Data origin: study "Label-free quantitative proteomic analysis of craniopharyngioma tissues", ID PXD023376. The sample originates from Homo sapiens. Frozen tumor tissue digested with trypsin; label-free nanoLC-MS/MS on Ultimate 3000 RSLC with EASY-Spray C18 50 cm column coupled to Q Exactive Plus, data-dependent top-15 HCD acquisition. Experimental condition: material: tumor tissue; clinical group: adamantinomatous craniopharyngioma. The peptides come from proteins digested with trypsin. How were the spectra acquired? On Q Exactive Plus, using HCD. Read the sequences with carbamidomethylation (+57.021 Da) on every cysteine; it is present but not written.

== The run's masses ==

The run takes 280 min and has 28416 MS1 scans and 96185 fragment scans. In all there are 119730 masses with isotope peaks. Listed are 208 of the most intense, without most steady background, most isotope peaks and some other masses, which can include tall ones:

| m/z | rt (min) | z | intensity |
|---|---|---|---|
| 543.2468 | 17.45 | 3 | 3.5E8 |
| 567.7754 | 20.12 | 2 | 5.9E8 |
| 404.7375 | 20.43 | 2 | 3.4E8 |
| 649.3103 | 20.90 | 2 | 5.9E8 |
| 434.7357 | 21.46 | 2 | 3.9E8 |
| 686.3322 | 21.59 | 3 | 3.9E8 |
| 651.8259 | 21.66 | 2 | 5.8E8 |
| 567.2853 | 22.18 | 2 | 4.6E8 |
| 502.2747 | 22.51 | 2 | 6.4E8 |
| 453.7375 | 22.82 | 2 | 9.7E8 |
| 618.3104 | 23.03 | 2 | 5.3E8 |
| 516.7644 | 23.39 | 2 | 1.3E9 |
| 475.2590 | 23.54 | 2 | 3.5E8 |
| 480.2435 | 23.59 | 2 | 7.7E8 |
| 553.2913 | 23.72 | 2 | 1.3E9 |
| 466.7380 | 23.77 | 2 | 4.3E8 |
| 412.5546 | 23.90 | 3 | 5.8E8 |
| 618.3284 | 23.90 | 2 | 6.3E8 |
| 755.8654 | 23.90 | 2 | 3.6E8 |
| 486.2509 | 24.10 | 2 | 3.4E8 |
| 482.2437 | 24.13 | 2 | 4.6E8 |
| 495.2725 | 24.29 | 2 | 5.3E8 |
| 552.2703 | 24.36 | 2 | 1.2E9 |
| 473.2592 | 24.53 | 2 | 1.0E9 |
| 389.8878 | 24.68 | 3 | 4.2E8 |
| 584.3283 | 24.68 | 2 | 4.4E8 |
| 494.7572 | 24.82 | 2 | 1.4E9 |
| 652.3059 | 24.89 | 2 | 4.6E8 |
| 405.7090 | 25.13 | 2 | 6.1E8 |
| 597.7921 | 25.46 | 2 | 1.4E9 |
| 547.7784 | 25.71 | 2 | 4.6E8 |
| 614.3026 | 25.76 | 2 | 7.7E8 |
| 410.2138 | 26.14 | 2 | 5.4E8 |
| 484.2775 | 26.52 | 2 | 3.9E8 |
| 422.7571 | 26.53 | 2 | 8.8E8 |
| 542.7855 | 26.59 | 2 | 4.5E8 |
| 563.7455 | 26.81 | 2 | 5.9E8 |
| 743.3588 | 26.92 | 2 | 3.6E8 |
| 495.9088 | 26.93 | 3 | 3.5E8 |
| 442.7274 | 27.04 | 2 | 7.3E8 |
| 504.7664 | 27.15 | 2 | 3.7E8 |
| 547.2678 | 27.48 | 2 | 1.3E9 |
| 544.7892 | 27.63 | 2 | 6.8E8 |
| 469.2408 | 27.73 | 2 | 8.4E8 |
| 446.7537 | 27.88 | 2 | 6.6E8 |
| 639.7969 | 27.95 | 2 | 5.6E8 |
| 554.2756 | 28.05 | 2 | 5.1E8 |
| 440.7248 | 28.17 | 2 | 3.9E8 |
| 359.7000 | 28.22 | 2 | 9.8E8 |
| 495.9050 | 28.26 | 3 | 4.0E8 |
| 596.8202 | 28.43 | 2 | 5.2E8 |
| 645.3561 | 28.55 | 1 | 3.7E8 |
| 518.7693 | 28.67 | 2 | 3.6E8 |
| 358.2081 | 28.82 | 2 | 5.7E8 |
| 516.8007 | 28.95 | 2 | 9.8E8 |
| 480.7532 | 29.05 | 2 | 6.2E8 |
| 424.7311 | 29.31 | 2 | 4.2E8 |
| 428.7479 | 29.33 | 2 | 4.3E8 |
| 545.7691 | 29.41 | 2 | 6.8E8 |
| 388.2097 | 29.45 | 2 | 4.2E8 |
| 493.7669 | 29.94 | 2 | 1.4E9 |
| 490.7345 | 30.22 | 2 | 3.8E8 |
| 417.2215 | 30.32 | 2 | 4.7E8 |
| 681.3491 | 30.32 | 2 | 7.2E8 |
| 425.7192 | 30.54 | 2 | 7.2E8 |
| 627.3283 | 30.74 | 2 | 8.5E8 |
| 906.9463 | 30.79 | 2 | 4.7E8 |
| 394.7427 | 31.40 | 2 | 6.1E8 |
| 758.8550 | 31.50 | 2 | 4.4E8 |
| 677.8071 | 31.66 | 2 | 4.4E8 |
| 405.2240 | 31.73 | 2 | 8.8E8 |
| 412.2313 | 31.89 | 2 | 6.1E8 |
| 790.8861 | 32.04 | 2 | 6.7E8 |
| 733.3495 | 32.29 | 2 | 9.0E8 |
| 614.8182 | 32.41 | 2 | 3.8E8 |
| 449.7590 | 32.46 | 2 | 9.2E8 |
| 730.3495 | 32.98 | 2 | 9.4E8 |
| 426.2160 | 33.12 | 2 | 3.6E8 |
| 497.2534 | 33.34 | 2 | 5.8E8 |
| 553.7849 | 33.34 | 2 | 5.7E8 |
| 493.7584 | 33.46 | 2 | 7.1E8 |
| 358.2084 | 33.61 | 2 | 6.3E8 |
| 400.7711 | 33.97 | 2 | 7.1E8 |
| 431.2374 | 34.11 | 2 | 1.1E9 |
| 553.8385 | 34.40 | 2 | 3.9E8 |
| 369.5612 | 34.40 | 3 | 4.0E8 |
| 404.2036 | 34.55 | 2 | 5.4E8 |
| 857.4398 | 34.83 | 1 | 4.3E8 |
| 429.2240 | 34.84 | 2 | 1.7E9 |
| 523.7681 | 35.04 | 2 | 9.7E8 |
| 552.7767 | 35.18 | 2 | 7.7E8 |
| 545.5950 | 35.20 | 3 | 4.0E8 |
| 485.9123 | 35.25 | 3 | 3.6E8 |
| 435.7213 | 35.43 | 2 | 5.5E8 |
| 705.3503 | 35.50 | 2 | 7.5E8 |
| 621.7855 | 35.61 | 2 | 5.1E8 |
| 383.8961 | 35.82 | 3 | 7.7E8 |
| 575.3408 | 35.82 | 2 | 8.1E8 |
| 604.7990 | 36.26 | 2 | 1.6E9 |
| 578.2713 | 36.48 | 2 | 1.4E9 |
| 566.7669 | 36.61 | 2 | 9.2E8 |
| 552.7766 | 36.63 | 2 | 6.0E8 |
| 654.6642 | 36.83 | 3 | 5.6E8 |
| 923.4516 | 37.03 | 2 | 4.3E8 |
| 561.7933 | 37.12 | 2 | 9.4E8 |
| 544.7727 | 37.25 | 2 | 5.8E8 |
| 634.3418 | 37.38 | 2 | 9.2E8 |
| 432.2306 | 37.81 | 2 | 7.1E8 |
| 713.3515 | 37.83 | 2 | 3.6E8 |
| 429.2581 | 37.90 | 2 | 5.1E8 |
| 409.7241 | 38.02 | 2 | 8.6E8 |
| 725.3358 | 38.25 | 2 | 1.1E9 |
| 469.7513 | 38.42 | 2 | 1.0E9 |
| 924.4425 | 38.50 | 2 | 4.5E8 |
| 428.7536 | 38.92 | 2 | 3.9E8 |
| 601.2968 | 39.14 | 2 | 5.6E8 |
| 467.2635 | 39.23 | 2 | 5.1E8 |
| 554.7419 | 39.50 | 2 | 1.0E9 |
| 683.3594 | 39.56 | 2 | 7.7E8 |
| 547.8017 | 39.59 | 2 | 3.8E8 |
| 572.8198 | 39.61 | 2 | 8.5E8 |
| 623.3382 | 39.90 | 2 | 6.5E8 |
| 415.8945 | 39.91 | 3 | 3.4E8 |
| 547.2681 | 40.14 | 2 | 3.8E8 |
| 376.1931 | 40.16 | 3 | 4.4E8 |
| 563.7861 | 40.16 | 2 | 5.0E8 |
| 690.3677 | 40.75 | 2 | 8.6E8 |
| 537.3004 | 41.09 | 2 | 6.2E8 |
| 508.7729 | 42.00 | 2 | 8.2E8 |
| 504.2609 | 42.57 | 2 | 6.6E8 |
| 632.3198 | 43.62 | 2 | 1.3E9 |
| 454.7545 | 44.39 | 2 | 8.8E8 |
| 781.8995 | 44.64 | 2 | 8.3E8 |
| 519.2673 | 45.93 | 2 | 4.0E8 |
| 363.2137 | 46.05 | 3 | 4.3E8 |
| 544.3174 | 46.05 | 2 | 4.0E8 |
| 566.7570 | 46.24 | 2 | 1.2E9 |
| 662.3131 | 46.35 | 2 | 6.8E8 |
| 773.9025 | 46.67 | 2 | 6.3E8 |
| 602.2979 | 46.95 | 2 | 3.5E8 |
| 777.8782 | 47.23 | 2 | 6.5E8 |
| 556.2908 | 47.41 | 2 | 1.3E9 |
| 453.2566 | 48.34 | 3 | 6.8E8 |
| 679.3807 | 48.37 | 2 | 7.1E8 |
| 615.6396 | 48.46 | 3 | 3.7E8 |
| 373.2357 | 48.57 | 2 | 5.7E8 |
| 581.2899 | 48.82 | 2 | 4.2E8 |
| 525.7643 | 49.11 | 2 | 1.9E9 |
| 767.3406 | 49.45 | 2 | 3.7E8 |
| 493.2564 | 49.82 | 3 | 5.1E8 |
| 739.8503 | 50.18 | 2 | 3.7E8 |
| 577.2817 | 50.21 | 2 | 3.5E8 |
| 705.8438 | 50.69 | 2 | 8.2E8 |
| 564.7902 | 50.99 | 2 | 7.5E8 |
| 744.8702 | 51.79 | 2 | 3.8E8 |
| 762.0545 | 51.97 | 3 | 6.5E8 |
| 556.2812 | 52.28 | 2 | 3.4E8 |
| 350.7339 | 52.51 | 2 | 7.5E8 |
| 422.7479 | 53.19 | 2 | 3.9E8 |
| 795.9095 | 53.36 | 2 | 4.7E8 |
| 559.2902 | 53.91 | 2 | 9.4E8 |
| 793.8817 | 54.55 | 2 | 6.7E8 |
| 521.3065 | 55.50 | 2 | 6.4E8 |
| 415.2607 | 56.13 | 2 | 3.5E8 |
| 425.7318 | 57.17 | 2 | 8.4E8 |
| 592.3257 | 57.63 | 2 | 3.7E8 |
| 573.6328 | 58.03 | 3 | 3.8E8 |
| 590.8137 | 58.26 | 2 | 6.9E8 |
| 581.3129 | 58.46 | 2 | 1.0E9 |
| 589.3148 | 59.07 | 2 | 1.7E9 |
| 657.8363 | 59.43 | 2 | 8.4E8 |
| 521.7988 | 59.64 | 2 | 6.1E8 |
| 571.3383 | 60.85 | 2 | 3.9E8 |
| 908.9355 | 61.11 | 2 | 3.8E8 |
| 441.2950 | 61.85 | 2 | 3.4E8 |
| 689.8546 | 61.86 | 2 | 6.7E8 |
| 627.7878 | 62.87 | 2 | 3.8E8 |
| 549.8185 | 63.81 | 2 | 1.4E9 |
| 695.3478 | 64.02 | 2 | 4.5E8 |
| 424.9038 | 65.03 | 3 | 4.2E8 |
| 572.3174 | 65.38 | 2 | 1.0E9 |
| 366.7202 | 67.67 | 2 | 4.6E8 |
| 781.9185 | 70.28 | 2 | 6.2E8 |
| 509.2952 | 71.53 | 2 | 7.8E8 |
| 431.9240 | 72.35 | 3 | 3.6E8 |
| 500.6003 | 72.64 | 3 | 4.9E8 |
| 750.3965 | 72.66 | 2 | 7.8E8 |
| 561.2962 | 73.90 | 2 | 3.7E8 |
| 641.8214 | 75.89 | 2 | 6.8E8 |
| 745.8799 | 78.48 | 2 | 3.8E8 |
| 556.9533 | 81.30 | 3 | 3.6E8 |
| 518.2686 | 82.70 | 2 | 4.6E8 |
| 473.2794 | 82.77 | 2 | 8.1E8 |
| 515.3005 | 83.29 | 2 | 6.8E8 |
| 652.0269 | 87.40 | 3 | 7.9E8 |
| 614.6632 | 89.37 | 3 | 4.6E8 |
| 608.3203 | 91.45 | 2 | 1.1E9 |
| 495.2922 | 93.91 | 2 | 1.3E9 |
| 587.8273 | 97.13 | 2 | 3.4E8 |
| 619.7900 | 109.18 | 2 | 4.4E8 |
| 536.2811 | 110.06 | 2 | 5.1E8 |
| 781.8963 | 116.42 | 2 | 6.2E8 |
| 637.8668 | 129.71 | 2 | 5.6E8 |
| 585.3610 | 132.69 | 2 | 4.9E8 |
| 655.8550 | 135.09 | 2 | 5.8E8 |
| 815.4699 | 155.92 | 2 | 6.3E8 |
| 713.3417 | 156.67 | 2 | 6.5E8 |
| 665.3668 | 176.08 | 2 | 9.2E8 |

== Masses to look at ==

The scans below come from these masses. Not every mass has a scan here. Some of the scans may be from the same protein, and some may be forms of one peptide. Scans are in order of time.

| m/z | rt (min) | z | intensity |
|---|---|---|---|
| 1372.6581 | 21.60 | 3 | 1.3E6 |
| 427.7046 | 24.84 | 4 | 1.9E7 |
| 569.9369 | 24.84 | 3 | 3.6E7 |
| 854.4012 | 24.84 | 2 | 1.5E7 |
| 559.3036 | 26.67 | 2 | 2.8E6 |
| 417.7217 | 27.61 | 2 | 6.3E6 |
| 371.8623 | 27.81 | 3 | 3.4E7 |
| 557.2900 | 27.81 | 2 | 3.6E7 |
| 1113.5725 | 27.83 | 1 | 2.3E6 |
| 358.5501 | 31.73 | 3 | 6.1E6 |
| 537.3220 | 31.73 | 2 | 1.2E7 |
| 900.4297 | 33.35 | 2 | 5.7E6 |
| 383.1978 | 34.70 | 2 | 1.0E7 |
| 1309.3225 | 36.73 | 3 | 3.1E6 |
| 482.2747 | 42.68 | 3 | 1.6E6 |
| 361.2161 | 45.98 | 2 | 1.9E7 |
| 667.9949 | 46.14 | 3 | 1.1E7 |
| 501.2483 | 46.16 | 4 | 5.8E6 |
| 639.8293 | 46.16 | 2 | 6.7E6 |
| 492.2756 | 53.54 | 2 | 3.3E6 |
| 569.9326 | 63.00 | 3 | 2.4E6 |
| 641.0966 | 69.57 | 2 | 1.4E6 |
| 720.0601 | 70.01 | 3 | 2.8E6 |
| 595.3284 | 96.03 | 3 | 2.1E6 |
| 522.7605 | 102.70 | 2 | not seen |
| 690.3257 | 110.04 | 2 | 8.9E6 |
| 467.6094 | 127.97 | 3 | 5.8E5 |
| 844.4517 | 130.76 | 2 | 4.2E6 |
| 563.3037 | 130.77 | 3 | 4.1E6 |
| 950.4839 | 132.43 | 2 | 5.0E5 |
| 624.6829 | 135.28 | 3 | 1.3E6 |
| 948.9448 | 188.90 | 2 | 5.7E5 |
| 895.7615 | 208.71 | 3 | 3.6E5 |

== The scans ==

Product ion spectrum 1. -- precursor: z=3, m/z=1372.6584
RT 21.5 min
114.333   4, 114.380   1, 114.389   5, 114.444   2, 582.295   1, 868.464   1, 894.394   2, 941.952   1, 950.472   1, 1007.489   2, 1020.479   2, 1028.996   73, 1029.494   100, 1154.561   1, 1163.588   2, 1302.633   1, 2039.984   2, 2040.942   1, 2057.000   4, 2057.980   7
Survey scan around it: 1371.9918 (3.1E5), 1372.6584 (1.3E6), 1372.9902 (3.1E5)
Annotation: no assignments
Putative peptide: none found

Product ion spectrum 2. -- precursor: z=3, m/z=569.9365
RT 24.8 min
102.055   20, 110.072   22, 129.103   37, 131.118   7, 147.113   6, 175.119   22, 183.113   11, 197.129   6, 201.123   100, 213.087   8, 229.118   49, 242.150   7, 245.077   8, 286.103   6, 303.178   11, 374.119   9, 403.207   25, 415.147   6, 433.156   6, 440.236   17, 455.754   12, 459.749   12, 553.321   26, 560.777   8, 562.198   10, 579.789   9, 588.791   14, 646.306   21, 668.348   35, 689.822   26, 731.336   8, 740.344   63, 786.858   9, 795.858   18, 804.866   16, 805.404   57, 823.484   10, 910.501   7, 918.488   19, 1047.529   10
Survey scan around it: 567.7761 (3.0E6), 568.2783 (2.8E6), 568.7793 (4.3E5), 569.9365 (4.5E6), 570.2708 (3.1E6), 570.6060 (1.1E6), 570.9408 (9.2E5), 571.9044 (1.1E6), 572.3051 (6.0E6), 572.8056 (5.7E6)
Annotation: a2 = 201.12 | y12++ = 740.34 | y6 = 805.40 | b2 = 229.12 | y5 = 668.35 | y11++ = 689.82 | y4 = 553.32 | y6++ = 403.21 | imm. H = 110.07 | y1 = 175.12 | y10++ = 646.31 | imm. E = 102.06 | y7 = 918.49 | y13-H2O++ = 795.86 | y3 = 440.24 | y13++ = 804.87 | y9++ = 588.79 | y7++ = 459.75 | y2 = 303.18 | y8 = 1047.53 | int DEE = 374.12 | y9-H2O++ = 579.79 | int DE = 245.08 | y12-H2O++ = 731.34 | int ETSD = 433.16
Putative peptide: VETSDEEIHDLHQR (very strong)
From: Epoxide hydrolase 1 (EPHX1, P07099)

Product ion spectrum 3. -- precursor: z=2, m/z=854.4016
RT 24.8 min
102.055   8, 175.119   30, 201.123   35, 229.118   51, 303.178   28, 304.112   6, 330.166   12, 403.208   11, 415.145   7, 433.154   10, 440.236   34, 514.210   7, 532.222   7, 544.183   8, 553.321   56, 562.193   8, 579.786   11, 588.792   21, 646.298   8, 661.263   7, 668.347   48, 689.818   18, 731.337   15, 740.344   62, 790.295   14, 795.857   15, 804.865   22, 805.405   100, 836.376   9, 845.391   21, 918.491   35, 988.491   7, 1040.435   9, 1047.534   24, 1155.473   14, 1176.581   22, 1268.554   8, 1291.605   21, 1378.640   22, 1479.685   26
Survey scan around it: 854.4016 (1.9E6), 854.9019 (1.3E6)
The same neutral mass as scan 2, in a different charge state and at about the same time. Recurring here: scan 2's y6, y7, y8, y9++, y10++, y11++, y12++ and y13++.
Annotation: y6 = 805.41 | y12++ = 740.34 | y4 = 553.32 | b2 = 229.12 | y5 = 668.35 | a2 = 201.12 | y7 = 918.49 | y3 = 440.24 | y1 = 175.12 | y2 = 303.18 | y12 = 1479.69 | y8 = 1047.53 | y11 = 1378.64 | y13++ = 804.87 | y9 = 1176.58 | y9++ = 588.79 | precursor-H2O++ = 845.39 | y10 = 1291.61 | y11++ = 689.82 | y12-H2O++ = 731.34 | y13-H2O++ = 795.86 | b10 = 1155.47 | b3 = 330.17 | y9-H2O++ = 579.79 | int ETSD = 433.15 | b9 = 1040.44 | y10++ = 646.30 | b11 = 1268.55 | imm. E = 102.06 | b6 = 661.26 | b5 = 532.22 | b5-H2O = 514.21 | int TSD = 304.11
Putative peptide: VETSDEEIHDLHQR (very strong)
From: Epoxide hydrolase 1 (EPHX1, P07099)

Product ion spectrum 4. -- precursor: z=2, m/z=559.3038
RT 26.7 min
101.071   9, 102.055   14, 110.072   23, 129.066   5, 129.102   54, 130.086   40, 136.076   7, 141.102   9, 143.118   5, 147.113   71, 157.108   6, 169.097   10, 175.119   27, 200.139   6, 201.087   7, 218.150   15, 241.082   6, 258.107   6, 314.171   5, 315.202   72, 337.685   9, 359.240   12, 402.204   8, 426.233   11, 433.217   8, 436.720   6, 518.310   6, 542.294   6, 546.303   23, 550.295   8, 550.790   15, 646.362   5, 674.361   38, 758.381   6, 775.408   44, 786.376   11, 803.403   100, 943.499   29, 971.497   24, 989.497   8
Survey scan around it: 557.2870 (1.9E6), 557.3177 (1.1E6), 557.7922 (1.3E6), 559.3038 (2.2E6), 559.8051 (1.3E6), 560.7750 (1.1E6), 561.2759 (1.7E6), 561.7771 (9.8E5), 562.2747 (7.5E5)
Annotation: b6 = 803.40 | y3 = 315.20 | y1 = 147.11 | y1-H2O = 129.10 | a6 = 775.41 | y1-NH3 = 130.09 | b5 = 674.36 | y8-H2O = 943.50 | b8 = 971.50 | b4 = 546.30 | precursor-NH3++ = 550.79 | y2 = 218.15 | imm. E = 102.06 | b6-NH3 = 786.38 | y4-H2O = 426.23 | int PA = 169.10 | b5++ = 337.69 | imm. Q = 101.07 | int PA-CO = 141.10 | b6++ = 402.20 | precursor-H2O++ = 550.30 | b3 = 433.22 | a4 = 518.31 | y2-H2O = 200.14 | int QE = 258.11 | a5 = 646.36
Putative peptide: REFIQEPAK (very strong)
From: Protein arginine N-methyltransferase 5 (PRMT5, O14744)

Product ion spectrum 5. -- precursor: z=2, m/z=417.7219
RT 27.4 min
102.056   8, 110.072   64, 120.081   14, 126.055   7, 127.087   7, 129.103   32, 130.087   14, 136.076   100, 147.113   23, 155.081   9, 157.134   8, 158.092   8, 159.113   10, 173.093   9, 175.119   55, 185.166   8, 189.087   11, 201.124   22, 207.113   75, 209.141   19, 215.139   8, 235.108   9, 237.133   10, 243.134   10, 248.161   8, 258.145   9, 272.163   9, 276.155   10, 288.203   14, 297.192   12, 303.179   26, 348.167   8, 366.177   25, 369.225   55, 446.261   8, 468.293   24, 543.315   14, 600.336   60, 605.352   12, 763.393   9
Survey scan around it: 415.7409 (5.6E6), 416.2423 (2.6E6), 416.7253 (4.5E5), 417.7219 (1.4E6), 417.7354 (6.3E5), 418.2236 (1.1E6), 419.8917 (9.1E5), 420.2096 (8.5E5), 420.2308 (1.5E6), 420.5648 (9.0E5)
Annotation: imm. Y = 136.08 | a2 = 207.11 | y6 = 600.34 | y1-H2O = 129.10 | y1 = 147.11 | y5 = 543.32 | y1-NH3 = 130.09 | y2 = 276.16 | int LE = 243.13 | y5++ = 272.16 | int GP = 155.08 | b2 = 235.11 | y2-H2O = 258.15 | y7 = 763.39 | imm. E = 102.06 | y4 = 446.26 | int LE-CO = 215.14 | int GP-CO = 127.09
Putative peptide: AYGPGLEK (very strong)
From: Filamin-B (FLNB, O75369)

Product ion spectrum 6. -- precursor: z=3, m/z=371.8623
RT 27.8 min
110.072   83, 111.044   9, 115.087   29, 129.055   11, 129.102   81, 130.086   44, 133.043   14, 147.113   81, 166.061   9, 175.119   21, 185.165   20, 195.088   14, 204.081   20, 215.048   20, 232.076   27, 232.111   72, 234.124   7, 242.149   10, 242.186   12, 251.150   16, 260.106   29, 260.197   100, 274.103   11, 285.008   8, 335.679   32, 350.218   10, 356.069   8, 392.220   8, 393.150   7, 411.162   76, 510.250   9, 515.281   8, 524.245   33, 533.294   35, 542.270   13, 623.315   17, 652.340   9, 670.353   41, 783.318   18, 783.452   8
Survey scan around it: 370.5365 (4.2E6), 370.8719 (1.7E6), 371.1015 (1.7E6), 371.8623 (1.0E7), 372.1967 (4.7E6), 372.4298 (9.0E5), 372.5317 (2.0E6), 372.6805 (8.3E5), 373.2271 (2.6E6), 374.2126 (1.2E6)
Annotation: y2 = 260.20 | imm. H = 110.07 | y1-H2O = 129.10 | y1 = 147.11 | int HGTD = 411.16 | int CV-CO = 232.11 | y1-NH3 = 130.09 | y6 = 670.35 | y5 = 533.29 | y6++ = 335.68 | int CV = 260.11 | b2 = 232.08 | a2 = 204.08 | int IH = 251.15 | imm. C(cam) = 133.04 | int HG = 195.09 | y2-H2O = 242.19 | int GTD = 274.10 | int VIH = 350.22 | int CVIH = 510.25 | y6-H2O = 652.34 | y7++ = 392.22 | y5-H2O = 515.28
Putative peptide: ACVIHGTDLK (very strong)
From: Sodium/potassium-transporting ATPase subunit alpha-3 (ATP1A3, P13637)

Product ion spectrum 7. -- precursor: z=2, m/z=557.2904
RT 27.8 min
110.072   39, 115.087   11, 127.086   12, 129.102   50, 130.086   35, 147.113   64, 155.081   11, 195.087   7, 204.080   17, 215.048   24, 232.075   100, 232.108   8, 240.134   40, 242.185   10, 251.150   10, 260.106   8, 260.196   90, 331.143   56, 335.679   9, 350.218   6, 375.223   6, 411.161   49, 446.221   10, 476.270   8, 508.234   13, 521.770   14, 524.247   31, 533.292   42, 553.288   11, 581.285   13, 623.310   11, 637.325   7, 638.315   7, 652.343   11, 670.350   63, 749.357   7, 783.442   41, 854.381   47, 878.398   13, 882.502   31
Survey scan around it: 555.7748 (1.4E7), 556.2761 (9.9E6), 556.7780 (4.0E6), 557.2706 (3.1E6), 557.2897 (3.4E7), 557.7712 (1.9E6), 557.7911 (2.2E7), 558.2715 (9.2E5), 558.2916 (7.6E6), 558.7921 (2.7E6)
The same neutral mass as scan 6, at another charge and at about the same time. The peaks in common include scan 6's b2, y1, y2, y5, y6 and y6++.
Annotation: b2 = 232.08 | y2 = 260.20 | y1 = 147.11 | y6 = 670.35 | b3 = 331.14 | y1-H2O = 129.10 | int HGTD = 411.16 | b8 = 854.38 | y5 = 533.29 | y7 = 783.44 | imm. H = 110.07 | y1-NH3 = 130.09 | y8 = 882.50 | a2 = 204.08 | y9++ = 521.77 | b5 = 581.29 | a5 = 553.29 | y6-H2O = 652.34 | int IH = 251.15 | y2-H2O = 242.19 | y6++ = 335.68 | int CV = 260.11 | y4 = 476.27 | int HG = 195.09 | int VIH = 350.22 | y3 = 375.22
Putative peptide: ACVIHGTDLK (very strong)
From: Sodium/potassium-transporting ATPase subunit alpha-3 (ATP1A3, P13637)

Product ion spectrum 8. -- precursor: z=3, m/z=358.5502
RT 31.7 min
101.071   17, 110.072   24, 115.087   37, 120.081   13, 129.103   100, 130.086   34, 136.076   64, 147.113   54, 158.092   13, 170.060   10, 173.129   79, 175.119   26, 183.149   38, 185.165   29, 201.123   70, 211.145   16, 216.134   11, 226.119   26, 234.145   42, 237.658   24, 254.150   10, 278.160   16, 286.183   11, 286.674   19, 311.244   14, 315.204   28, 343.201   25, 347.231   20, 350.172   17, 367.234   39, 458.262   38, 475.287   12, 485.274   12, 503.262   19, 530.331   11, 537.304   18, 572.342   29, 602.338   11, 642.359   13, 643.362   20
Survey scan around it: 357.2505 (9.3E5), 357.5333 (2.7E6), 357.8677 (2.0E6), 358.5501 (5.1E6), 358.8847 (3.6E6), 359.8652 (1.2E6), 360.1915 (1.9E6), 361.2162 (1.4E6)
Annotation: y1-H2O = 129.10 | imm. Y = 136.08 | y1 = 147.11 | y2 = 234.15 | y4-NH3 = 458.26 | y1-NH3 = 130.09 | y5 = 572.34 | y3 = 347.23 | y5++ = 286.67 | imm. Q = 101.07 | y5-NH3++ = 278.16 | b4-NH3 = 485.27 | y4 = 475.29 | y2-H2O = 216.13
Putative peptide: YKPLPQISK (very strong)
From: Phosphatidylinositol-3-phosphatase SAC1 (SACM1L, Q9NTJ5)

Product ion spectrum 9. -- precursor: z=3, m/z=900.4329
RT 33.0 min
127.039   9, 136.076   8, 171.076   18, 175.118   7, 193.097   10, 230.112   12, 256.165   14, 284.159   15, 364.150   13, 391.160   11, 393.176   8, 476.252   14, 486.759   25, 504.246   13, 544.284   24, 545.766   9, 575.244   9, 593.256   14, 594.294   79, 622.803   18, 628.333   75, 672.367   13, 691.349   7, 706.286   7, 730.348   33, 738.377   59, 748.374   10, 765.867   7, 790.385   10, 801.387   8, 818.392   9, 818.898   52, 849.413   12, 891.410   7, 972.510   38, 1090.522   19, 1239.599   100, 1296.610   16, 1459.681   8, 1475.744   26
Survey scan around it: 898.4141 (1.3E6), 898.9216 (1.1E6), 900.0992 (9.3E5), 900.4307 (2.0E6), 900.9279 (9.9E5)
Annotation: no assignments
Putative peptide: no confident match

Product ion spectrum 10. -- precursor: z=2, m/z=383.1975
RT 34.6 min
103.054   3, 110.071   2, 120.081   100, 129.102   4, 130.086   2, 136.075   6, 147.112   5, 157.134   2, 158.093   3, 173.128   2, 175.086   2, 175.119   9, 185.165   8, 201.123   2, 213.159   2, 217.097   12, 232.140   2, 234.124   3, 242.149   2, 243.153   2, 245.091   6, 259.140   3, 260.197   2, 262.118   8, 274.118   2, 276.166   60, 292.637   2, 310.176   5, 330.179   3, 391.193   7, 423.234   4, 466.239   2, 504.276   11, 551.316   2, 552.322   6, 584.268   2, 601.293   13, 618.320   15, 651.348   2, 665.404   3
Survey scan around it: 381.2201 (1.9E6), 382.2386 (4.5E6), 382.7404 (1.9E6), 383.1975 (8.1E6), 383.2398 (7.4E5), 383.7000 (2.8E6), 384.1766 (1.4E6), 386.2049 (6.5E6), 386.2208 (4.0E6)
Annotation: imm. F = 120.08 | y2 = 276.17 | y1 = 175.12 | y3 = 423.23 | y2-NH3 = 259.14 | y1-NH3 = 158.09 | y5 = 651.35
Putative peptide: GGDLFTR (strong); FNGQATK (very weak)
More than one sequence is compatible with the scan.
From: Ribosomal protein S6 kinase alpha-1 (RPS6KA1, Q15418) (or a close relative)

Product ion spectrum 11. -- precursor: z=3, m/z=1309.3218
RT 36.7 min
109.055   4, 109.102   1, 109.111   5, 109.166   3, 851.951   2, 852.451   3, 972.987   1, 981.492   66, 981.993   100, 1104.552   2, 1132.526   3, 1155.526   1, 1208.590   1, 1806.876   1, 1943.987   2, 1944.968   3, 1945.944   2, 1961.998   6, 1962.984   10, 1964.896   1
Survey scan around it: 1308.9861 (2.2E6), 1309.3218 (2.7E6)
Annotation: no assignments
Putative peptide: unassigned

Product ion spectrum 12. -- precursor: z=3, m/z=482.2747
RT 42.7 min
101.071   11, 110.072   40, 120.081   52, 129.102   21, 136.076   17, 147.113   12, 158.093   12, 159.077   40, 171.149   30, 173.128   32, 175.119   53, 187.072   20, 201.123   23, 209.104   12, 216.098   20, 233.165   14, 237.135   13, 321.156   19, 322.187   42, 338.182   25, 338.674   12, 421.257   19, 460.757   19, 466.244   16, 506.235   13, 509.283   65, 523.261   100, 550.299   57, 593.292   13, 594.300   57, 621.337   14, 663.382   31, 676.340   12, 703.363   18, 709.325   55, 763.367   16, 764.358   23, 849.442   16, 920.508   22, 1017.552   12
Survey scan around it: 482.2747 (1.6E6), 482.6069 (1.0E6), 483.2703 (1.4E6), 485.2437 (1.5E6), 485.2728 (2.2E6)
Annotation: y9++ = 509.28 | y10-NH3++ = 550.30 | y1 = 175.12 | imm. H = 110.07 | b2 = 159.08 | y8 = 920.51 | b3 = 216.10 | y8++ = 460.76 | y1-NH3 = 158.09 | y9 = 1017.55 | imm. Q = 101.07
Putative peptide: TGGIVPPAAQQLHR (strong)
From: tRNA N6-adenosine threonylcarbamoyltransferase, mitochondrial (OSGEPL1, Q9H4B0)
Probable co-eluting peptide: IAHVELADAGQYR/3 at m/z 481.58, with b3 = 322.19 | y2 = 338.18 | b4 = 421.26 | y3 = 466.24 | y4 = 523.26 | y5 = 594.30 | b6 = 663.38 | y6 = 709.33 | b8 = 849.44

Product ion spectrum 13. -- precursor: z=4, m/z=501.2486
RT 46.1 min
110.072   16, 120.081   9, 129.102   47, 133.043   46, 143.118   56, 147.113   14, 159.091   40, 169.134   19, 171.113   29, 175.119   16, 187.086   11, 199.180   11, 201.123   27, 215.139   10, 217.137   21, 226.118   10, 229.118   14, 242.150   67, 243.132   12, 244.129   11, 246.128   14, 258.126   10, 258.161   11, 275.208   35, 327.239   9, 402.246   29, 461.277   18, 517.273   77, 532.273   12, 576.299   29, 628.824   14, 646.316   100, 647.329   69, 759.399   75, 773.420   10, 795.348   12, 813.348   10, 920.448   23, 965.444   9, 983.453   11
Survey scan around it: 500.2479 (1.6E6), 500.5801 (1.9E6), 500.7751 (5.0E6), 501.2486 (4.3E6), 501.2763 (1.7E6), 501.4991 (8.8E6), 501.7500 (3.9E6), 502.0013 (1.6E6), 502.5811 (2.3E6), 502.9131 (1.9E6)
Annotation: y6 = 647.33 | a2 = 143.12 | y1-H2O = 129.10 | imm. C(cam) = 133.04 | imm. W = 159.09 | y2 = 275.21 | b2 = 171.11 | y5 = 576.30 | y8 = 920.45 | y4 = 461.28 | imm. H = 110.07 | y1 = 147.11 | b9 = 983.45 | b9-H2O = 965.44
Putative peptide: VAWVSHDSTVCLADADKK (strong)
From: Actin-related protein 2/3 complex subunit 1B (ARPC1B, O15143)

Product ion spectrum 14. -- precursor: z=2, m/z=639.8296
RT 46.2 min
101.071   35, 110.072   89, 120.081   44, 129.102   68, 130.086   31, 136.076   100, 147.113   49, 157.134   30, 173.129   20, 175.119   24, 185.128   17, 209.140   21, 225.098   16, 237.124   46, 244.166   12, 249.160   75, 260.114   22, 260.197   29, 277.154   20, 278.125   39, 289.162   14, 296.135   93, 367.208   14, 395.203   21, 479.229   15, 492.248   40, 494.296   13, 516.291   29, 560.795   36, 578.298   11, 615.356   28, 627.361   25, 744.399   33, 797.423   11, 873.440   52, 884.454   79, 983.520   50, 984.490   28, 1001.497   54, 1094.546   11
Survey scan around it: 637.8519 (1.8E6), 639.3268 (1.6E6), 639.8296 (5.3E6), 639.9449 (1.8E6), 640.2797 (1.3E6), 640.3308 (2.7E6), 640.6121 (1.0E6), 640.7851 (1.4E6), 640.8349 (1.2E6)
Annotation: b3 = 296.14 | imm. H = 110.07 | y8 = 884.45 | y1-H2O = 129.10 | y9 = 983.52 | y1 = 147.11 | imm. F = 120.08 | b3-H2O = 278.13 | y10++ = 560.80 | y1-NH3 = 130.09 | y2 = 260.20 | b4 = 395.20 | int SH = 225.10 | a4 = 367.21 | y4 = 494.30 | y7 = 797.42
Putative peptide: ASHVSTMASFLK (very strong)
From: Drebrin-like protein (DBNL, Q9UJU6)

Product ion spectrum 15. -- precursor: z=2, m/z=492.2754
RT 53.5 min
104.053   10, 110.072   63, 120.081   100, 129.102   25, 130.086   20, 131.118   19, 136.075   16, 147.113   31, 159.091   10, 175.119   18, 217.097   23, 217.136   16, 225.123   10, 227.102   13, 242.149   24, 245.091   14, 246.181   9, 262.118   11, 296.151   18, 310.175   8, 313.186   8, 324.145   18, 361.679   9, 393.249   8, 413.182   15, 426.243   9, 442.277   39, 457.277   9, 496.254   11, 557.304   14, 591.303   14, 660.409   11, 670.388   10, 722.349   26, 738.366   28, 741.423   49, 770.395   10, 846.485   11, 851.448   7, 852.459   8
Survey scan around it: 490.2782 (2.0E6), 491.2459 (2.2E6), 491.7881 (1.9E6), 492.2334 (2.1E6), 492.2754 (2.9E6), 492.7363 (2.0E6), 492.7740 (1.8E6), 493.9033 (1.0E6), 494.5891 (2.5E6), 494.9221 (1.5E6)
Annotation: imm. F = 120.08 | imm. H = 110.07 | y1 = 147.11 | b6 = 738.37 | y1-H2O = 129.10 | y1-NH3 = 130.09 | b2 = 324.15 | b5 = 591.30 | y6 = 660.41 | y7 = 846.49 | imm. W = 159.09 | int PIFV = 457.28 | y2 = 246.18 | y3 = 393.25
Putative peptide: HWGPIFVK (very strong)
From: Stonin-2 (STON2, Q8WXE9)

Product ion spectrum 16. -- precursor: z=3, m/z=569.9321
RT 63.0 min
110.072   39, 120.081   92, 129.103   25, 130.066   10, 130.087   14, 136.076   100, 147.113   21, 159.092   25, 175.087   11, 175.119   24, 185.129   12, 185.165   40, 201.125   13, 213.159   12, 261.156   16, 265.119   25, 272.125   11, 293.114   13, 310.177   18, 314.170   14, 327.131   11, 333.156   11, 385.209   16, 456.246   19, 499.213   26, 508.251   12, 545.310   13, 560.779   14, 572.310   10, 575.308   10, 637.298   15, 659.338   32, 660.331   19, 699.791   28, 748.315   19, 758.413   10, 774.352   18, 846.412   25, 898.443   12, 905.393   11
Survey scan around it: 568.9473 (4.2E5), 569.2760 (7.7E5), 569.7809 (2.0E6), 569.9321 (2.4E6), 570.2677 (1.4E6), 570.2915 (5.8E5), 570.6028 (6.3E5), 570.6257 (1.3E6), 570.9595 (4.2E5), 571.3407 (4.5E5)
Annotation: imm. Y = 136.08 | imm. F = 120.08 | a2 = 185.17 | imm. H = 110.07 | y12++ = 699.79 | y13+++ = 499.21 | int TY = 265.12 | y1 = 175.12 | y13++ = 748.32 | y6 = 774.35 | y5 = 637.30 | y4 = 508.25 | b2 = 213.16 | y7 = 905.39 | int PGGD = 327.13
Putative peptide: VLPGGDTYMHEGFER (very strong)
From: Anthrax toxin receptor 1 (ANTXR1, Q9H6X2)

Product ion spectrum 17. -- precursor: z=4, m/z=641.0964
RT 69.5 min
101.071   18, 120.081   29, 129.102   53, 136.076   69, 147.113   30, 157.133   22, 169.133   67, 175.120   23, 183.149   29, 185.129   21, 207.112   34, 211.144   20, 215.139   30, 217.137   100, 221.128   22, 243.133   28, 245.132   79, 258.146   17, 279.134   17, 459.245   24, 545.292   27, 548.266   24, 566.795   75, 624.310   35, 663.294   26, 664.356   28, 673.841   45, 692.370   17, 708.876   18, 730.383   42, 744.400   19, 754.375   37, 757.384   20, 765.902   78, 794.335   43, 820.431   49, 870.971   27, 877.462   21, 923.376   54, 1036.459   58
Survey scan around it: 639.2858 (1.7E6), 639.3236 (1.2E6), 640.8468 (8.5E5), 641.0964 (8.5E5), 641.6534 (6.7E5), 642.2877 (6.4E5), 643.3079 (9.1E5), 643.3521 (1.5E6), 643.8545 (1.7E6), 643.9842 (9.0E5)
Annotation: y14++ = 765.90 | y10++ = 566.80 | b8 = 820.43 | y12++ = 673.84 | y13++ = 730.38 | y11++ = 624.31 | y16++ = 870.97 | b9++ = 459.25 | y1 = 175.12 | a2 = 157.13 | b2 = 185.13 | y14-NH3++ = 757.38 | imm. Q = 101.07 | b7 = 692.37
Putative peptide: LAAGHELQPLAIVDQ(+0.98)RPSSRASSR at M+1 (weak)
From: Gap junction alpha-1 protein (GJA1, P17302), if the peptide is right

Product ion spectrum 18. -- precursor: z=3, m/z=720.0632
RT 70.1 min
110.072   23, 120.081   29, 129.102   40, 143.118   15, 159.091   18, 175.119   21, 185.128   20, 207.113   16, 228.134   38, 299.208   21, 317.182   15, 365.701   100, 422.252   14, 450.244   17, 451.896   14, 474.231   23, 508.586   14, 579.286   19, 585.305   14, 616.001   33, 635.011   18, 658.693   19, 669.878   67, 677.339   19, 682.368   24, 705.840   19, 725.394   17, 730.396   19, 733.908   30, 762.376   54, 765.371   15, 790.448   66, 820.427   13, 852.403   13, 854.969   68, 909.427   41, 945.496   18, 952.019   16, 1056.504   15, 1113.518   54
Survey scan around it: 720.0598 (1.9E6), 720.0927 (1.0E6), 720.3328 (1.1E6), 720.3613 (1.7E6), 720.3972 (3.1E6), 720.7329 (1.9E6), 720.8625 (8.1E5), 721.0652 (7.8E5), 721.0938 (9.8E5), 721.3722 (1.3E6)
Annotation: y6++ = 365.70 | y15++ = 854.97 | y12++ = 669.88 | y14++ = 790.45 | y13++ = 733.91 | y19+++ = 682.37 | imm. H = 110.07 | y1 = 175.12 | b2 = 185.13 | b6 = 579.29 | y6 = 730.40 | y18+++ = 658.69 | y17+++ = 635.01 | b5 = 450.24 | y13-NH3++ = 725.39 | y17++ = 952.02 | y5-NH3 = 585.31 | a5 = 422.25 | b8 = 820.43
Putative peptide: LAAGHELQPLAIVDQRPSSR (strong)
From: Gap junction alpha-1 protein (GJA1, P17302)

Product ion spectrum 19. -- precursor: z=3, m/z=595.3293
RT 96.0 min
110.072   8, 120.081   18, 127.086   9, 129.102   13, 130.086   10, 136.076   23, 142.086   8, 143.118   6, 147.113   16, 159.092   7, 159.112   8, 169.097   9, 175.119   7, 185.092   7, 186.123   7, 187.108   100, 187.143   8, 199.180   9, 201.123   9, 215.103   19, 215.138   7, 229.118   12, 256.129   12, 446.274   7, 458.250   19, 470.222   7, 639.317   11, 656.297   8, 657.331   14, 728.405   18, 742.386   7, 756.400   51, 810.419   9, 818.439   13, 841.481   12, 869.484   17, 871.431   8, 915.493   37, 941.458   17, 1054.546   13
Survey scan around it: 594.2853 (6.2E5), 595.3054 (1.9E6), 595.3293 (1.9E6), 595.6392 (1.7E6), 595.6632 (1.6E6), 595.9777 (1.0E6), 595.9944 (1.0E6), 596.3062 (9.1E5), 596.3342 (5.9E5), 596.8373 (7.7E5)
Annotation: b8 = 756.40 | y8 = 915.49 | y8++ = 458.25 | a8 = 728.41 | b9 = 869.48 | y1 = 147.11 | b7 = 657.33 | y1-H2O = 129.10 | y7 = 818.44 | b7-H2O = 639.32 | y1-NH3 = 130.09 | int PSGVE = 470.22 | y3 = 446.27 | imm. W = 159.09
Putative peptide: SGRPTASVIPSGVEWIK (strong)
From: Sulfide:quinone oxidoreductase, mitochondrial (SQOR, Q9Y6N5)

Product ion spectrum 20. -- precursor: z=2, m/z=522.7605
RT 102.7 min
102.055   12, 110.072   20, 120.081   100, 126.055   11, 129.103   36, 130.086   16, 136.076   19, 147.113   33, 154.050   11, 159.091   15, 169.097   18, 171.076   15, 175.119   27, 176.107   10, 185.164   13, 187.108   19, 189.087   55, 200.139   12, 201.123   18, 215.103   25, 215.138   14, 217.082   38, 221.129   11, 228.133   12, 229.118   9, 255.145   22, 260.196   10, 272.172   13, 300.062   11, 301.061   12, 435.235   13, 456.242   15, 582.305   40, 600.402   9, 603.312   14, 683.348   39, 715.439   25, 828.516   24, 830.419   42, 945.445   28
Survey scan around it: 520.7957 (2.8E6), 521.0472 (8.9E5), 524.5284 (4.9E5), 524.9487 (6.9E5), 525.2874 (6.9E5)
Annotation: imm. F = 120.08 | y6 = 830.42 | y4 = 582.31 | y5 = 683.35 | y7 = 945.45 | y1 = 175.12 | b2 = 215.10 | y2-NH3 = 255.15 | imm. Y = 136.08 | a2 = 187.11 | y2 = 272.17 | y3 = 435.24
Putative peptide: VDFTFYPR (very strong)
From: 5'-nucleotidase domain-containing protein 2 (NT5DC2, Q9H857)

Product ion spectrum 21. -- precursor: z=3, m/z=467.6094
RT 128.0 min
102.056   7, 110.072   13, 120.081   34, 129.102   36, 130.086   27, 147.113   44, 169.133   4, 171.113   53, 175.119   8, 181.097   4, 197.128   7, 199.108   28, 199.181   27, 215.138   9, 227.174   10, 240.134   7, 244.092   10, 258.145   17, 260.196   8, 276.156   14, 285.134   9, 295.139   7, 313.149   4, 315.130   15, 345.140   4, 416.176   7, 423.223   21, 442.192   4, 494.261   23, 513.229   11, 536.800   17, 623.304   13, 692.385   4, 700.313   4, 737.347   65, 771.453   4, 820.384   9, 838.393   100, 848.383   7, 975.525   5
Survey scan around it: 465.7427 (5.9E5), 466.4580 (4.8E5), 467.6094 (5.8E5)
Annotation: y1 = 147.11 | y1-H2O = 129.10 | imm. F = 120.08 | y1-NH3 = 130.09 | a2 = 199.18 | y9++ = 536.80 | imm. H = 110.07 | b2 = 227.17 | y2 = 260.20 | y8 = 975.53 | y6 = 771.45
Putative peptide: LLTPGFHFNILK at M+1 (very strong)
From: Cytochrome P450 4X1 (CYP4X1, Q8N118)

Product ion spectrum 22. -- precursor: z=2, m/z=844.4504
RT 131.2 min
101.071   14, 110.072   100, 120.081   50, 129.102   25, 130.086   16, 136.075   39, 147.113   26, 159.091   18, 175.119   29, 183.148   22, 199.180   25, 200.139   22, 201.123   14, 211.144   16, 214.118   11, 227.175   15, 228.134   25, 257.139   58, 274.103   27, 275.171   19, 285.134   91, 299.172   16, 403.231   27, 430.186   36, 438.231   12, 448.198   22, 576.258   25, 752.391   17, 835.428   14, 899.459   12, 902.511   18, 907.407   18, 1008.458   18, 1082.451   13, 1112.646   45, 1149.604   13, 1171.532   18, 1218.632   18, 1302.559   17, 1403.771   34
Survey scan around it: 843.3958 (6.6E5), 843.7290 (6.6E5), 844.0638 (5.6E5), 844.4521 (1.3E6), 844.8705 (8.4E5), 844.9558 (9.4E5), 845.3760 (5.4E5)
Annotation: imm. H = 110.07 | b2 = 285.13 | a2 = 257.14 | imm. F = 120.08 | y11 = 1112.65 | imm. Y = 136.08 | b3-H2O = 430.19 | y13 = 1403.77 | y5 = 403.23 | y1 = 147.11 | int VGA = 228.13 | y1-H2O = 129.10 | b4 = 576.26 | b3 = 448.20 | y2-H2O = 200.14 | int PI-CO = 183.15 | y3 = 275.17 | imm. W = 159.09 | y9 = 902.51 | y1-NH3 = 130.09 | int PI = 211.14 | y2-NH3 = 201.12 | imm. Q = 101.07
Putative peptide: HFYQPIWTLVGAGAK (very strong)
From: Sulfide:quinone oxidoreductase, mitochondrial (SQOR, Q9Y6N5)

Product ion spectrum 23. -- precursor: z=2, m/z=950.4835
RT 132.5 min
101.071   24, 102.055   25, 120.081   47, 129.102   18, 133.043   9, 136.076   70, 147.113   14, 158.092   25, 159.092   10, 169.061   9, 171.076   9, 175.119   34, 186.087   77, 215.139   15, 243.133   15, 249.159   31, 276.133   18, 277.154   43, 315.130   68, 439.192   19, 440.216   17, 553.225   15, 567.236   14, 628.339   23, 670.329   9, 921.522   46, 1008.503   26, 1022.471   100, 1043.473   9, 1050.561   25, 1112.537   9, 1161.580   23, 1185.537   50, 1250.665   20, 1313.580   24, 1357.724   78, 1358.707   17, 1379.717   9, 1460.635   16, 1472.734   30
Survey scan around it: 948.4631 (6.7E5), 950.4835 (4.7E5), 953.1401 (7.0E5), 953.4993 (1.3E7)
Annotation: y12 = 1357.72 | b2 = 186.09 | b3 = 315.13 | y13 = 1472.73 | a2 = 158.09 | imm. E = 102.06 | imm. Q = 101.07 | y1-H2O = 129.10 | y1 = 147.11 | b2-NH3 = 169.06
Putative peptide: NAELDPVTTEEQVLDVK (strong)
From: Mitofusin-2 (MFN2, O95140)

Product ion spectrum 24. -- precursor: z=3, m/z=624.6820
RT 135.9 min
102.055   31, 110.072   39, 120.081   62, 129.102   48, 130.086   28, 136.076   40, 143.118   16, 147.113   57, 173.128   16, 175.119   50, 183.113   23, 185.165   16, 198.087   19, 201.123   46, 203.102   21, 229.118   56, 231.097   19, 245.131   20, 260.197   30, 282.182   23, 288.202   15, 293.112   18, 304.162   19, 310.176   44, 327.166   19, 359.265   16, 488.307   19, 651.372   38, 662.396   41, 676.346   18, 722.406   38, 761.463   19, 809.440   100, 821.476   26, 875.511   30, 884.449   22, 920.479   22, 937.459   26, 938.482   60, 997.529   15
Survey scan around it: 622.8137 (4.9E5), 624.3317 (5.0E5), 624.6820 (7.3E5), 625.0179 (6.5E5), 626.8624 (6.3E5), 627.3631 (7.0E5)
Annotation: imm. F = 120.08 | y1 = 175.12 | y5 = 662.40 | imm. E = 102.06 | y7 = 875.51 | y14++ = 821.48 | b8 = 884.45 | a2 = 203.10 | b2 = 231.10 | y6 = 761.46 | y2 = 288.20 | b9 = 997.53
Putative peptide: TELRPGETLNVNFLLR (strong)
From: Complement C3 (C3, P01024)

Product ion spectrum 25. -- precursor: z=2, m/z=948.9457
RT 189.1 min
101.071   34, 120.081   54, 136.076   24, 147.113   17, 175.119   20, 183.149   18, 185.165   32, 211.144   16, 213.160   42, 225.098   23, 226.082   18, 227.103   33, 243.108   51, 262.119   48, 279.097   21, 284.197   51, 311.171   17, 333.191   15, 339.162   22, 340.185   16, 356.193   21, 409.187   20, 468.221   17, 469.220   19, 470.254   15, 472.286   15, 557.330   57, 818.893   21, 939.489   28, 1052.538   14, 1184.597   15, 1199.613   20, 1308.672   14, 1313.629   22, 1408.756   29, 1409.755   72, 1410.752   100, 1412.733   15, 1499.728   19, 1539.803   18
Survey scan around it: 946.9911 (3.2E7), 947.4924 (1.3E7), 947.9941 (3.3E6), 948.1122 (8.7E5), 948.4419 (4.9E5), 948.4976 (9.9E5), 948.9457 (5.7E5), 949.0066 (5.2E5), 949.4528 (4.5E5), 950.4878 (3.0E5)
Annotation: imm. F = 120.08 | imm. Y = 136.08 | b2 = 279.10 | y1 = 147.11 | y3 = 470.25 | y2 = 333.19
Putative peptide: YDVDTLDMVFLDHWK (strong)
From: Catechol O-methyltransferase (COMT, P21964)

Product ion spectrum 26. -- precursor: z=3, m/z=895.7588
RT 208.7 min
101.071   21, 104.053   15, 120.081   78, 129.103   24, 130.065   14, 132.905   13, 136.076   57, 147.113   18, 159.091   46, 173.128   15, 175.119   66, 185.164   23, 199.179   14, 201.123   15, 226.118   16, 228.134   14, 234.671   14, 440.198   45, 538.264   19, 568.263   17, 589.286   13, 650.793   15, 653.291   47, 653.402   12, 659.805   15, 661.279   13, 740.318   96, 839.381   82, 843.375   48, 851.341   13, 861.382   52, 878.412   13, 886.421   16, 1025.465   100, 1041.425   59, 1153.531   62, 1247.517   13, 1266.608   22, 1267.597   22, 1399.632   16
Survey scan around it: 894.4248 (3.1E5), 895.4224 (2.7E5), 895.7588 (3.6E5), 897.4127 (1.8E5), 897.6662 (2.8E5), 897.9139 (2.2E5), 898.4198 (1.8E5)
Annotation: no assignments
Putative peptide: unidentified

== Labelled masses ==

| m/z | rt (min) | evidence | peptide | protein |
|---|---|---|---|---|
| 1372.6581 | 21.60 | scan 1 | no label | - |
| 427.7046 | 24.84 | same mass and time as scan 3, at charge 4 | VETSDEEIHDLHQR | EPHX1 |
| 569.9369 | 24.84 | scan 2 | VETSDEEIHDLHQR | EPHX1 |
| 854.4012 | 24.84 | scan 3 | VETSDEEIHDLHQR | EPHX1 |
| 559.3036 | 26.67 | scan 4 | REFIQEPAK | PRMT5 |
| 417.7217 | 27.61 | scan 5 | AYGPGLEK | FLNB |
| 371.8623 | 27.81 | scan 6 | ACVIHGTDLK | ATP1A3 |
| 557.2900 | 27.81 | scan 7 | ACVIHGTDLK | ATP1A3 |
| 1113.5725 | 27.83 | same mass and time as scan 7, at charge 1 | ACVIHGTDLK | ATP1A3 |
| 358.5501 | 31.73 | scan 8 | YKPLPQISK | SACM1L |
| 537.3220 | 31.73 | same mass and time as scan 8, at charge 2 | YKPLPQISK | SACM1L |
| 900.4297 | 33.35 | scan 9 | no label | - |
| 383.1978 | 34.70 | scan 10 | GGDLFTR | RPS6KA1 (or a close relative) |
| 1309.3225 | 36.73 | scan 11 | no label | - |
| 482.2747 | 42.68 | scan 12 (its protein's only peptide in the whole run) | TGGIVPPAAQQLHR | OSGEPL1 (rests on one peptide) |
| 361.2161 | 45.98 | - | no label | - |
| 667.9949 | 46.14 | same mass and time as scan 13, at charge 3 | VAWVSHDSTVCLADADKK | ARPC1B |
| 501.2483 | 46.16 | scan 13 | VAWVSHDSTVCLADADKK | ARPC1B |
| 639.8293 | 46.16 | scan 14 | ASHVSTMASFLK | DBNL |
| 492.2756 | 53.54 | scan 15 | HWGPIFVK | STON2 |
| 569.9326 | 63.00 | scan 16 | VLPGGDTYMHEGFER | ANTXR1 |
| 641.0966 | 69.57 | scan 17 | LAAGHELQPLAIVDQ(+0.98)RPSSRASSR at M+1 (uncertain) | GJA1, if the peptide is right |
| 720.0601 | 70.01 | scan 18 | LAAGHELQPLAIVDQRPSSR | GJA1 |
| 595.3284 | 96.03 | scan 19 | SGRPTASVIPSGVEWIK | SQOR |
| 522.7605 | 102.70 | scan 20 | VDFTFYPR | NT5DC2 |
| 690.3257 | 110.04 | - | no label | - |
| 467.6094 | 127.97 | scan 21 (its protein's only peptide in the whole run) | LLTPGFHFNILK at M+1 | CYP4X1 (rests on one peptide) |
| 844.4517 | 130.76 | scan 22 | HFYQPIWTLVGAGAK | SQOR |
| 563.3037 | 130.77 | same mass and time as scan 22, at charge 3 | HFYQPIWTLVGAGAK | SQOR |
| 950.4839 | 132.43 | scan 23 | NAELDPVTTEEQVLDVK | MFN2 |
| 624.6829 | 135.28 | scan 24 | TELRPGETLNVNFLLR | C3 |
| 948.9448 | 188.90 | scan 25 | YDVDTLDMVFLDHWK | COMT |
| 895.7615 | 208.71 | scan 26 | no label | - |

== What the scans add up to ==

- Scans 19 and 22: 2 peptides of Sulfide:quinone oxidoreductase, mitochondrial (SQOR, Q9Y6N5). These scans cover residues 80-94 and 99-115 of its 450 residues.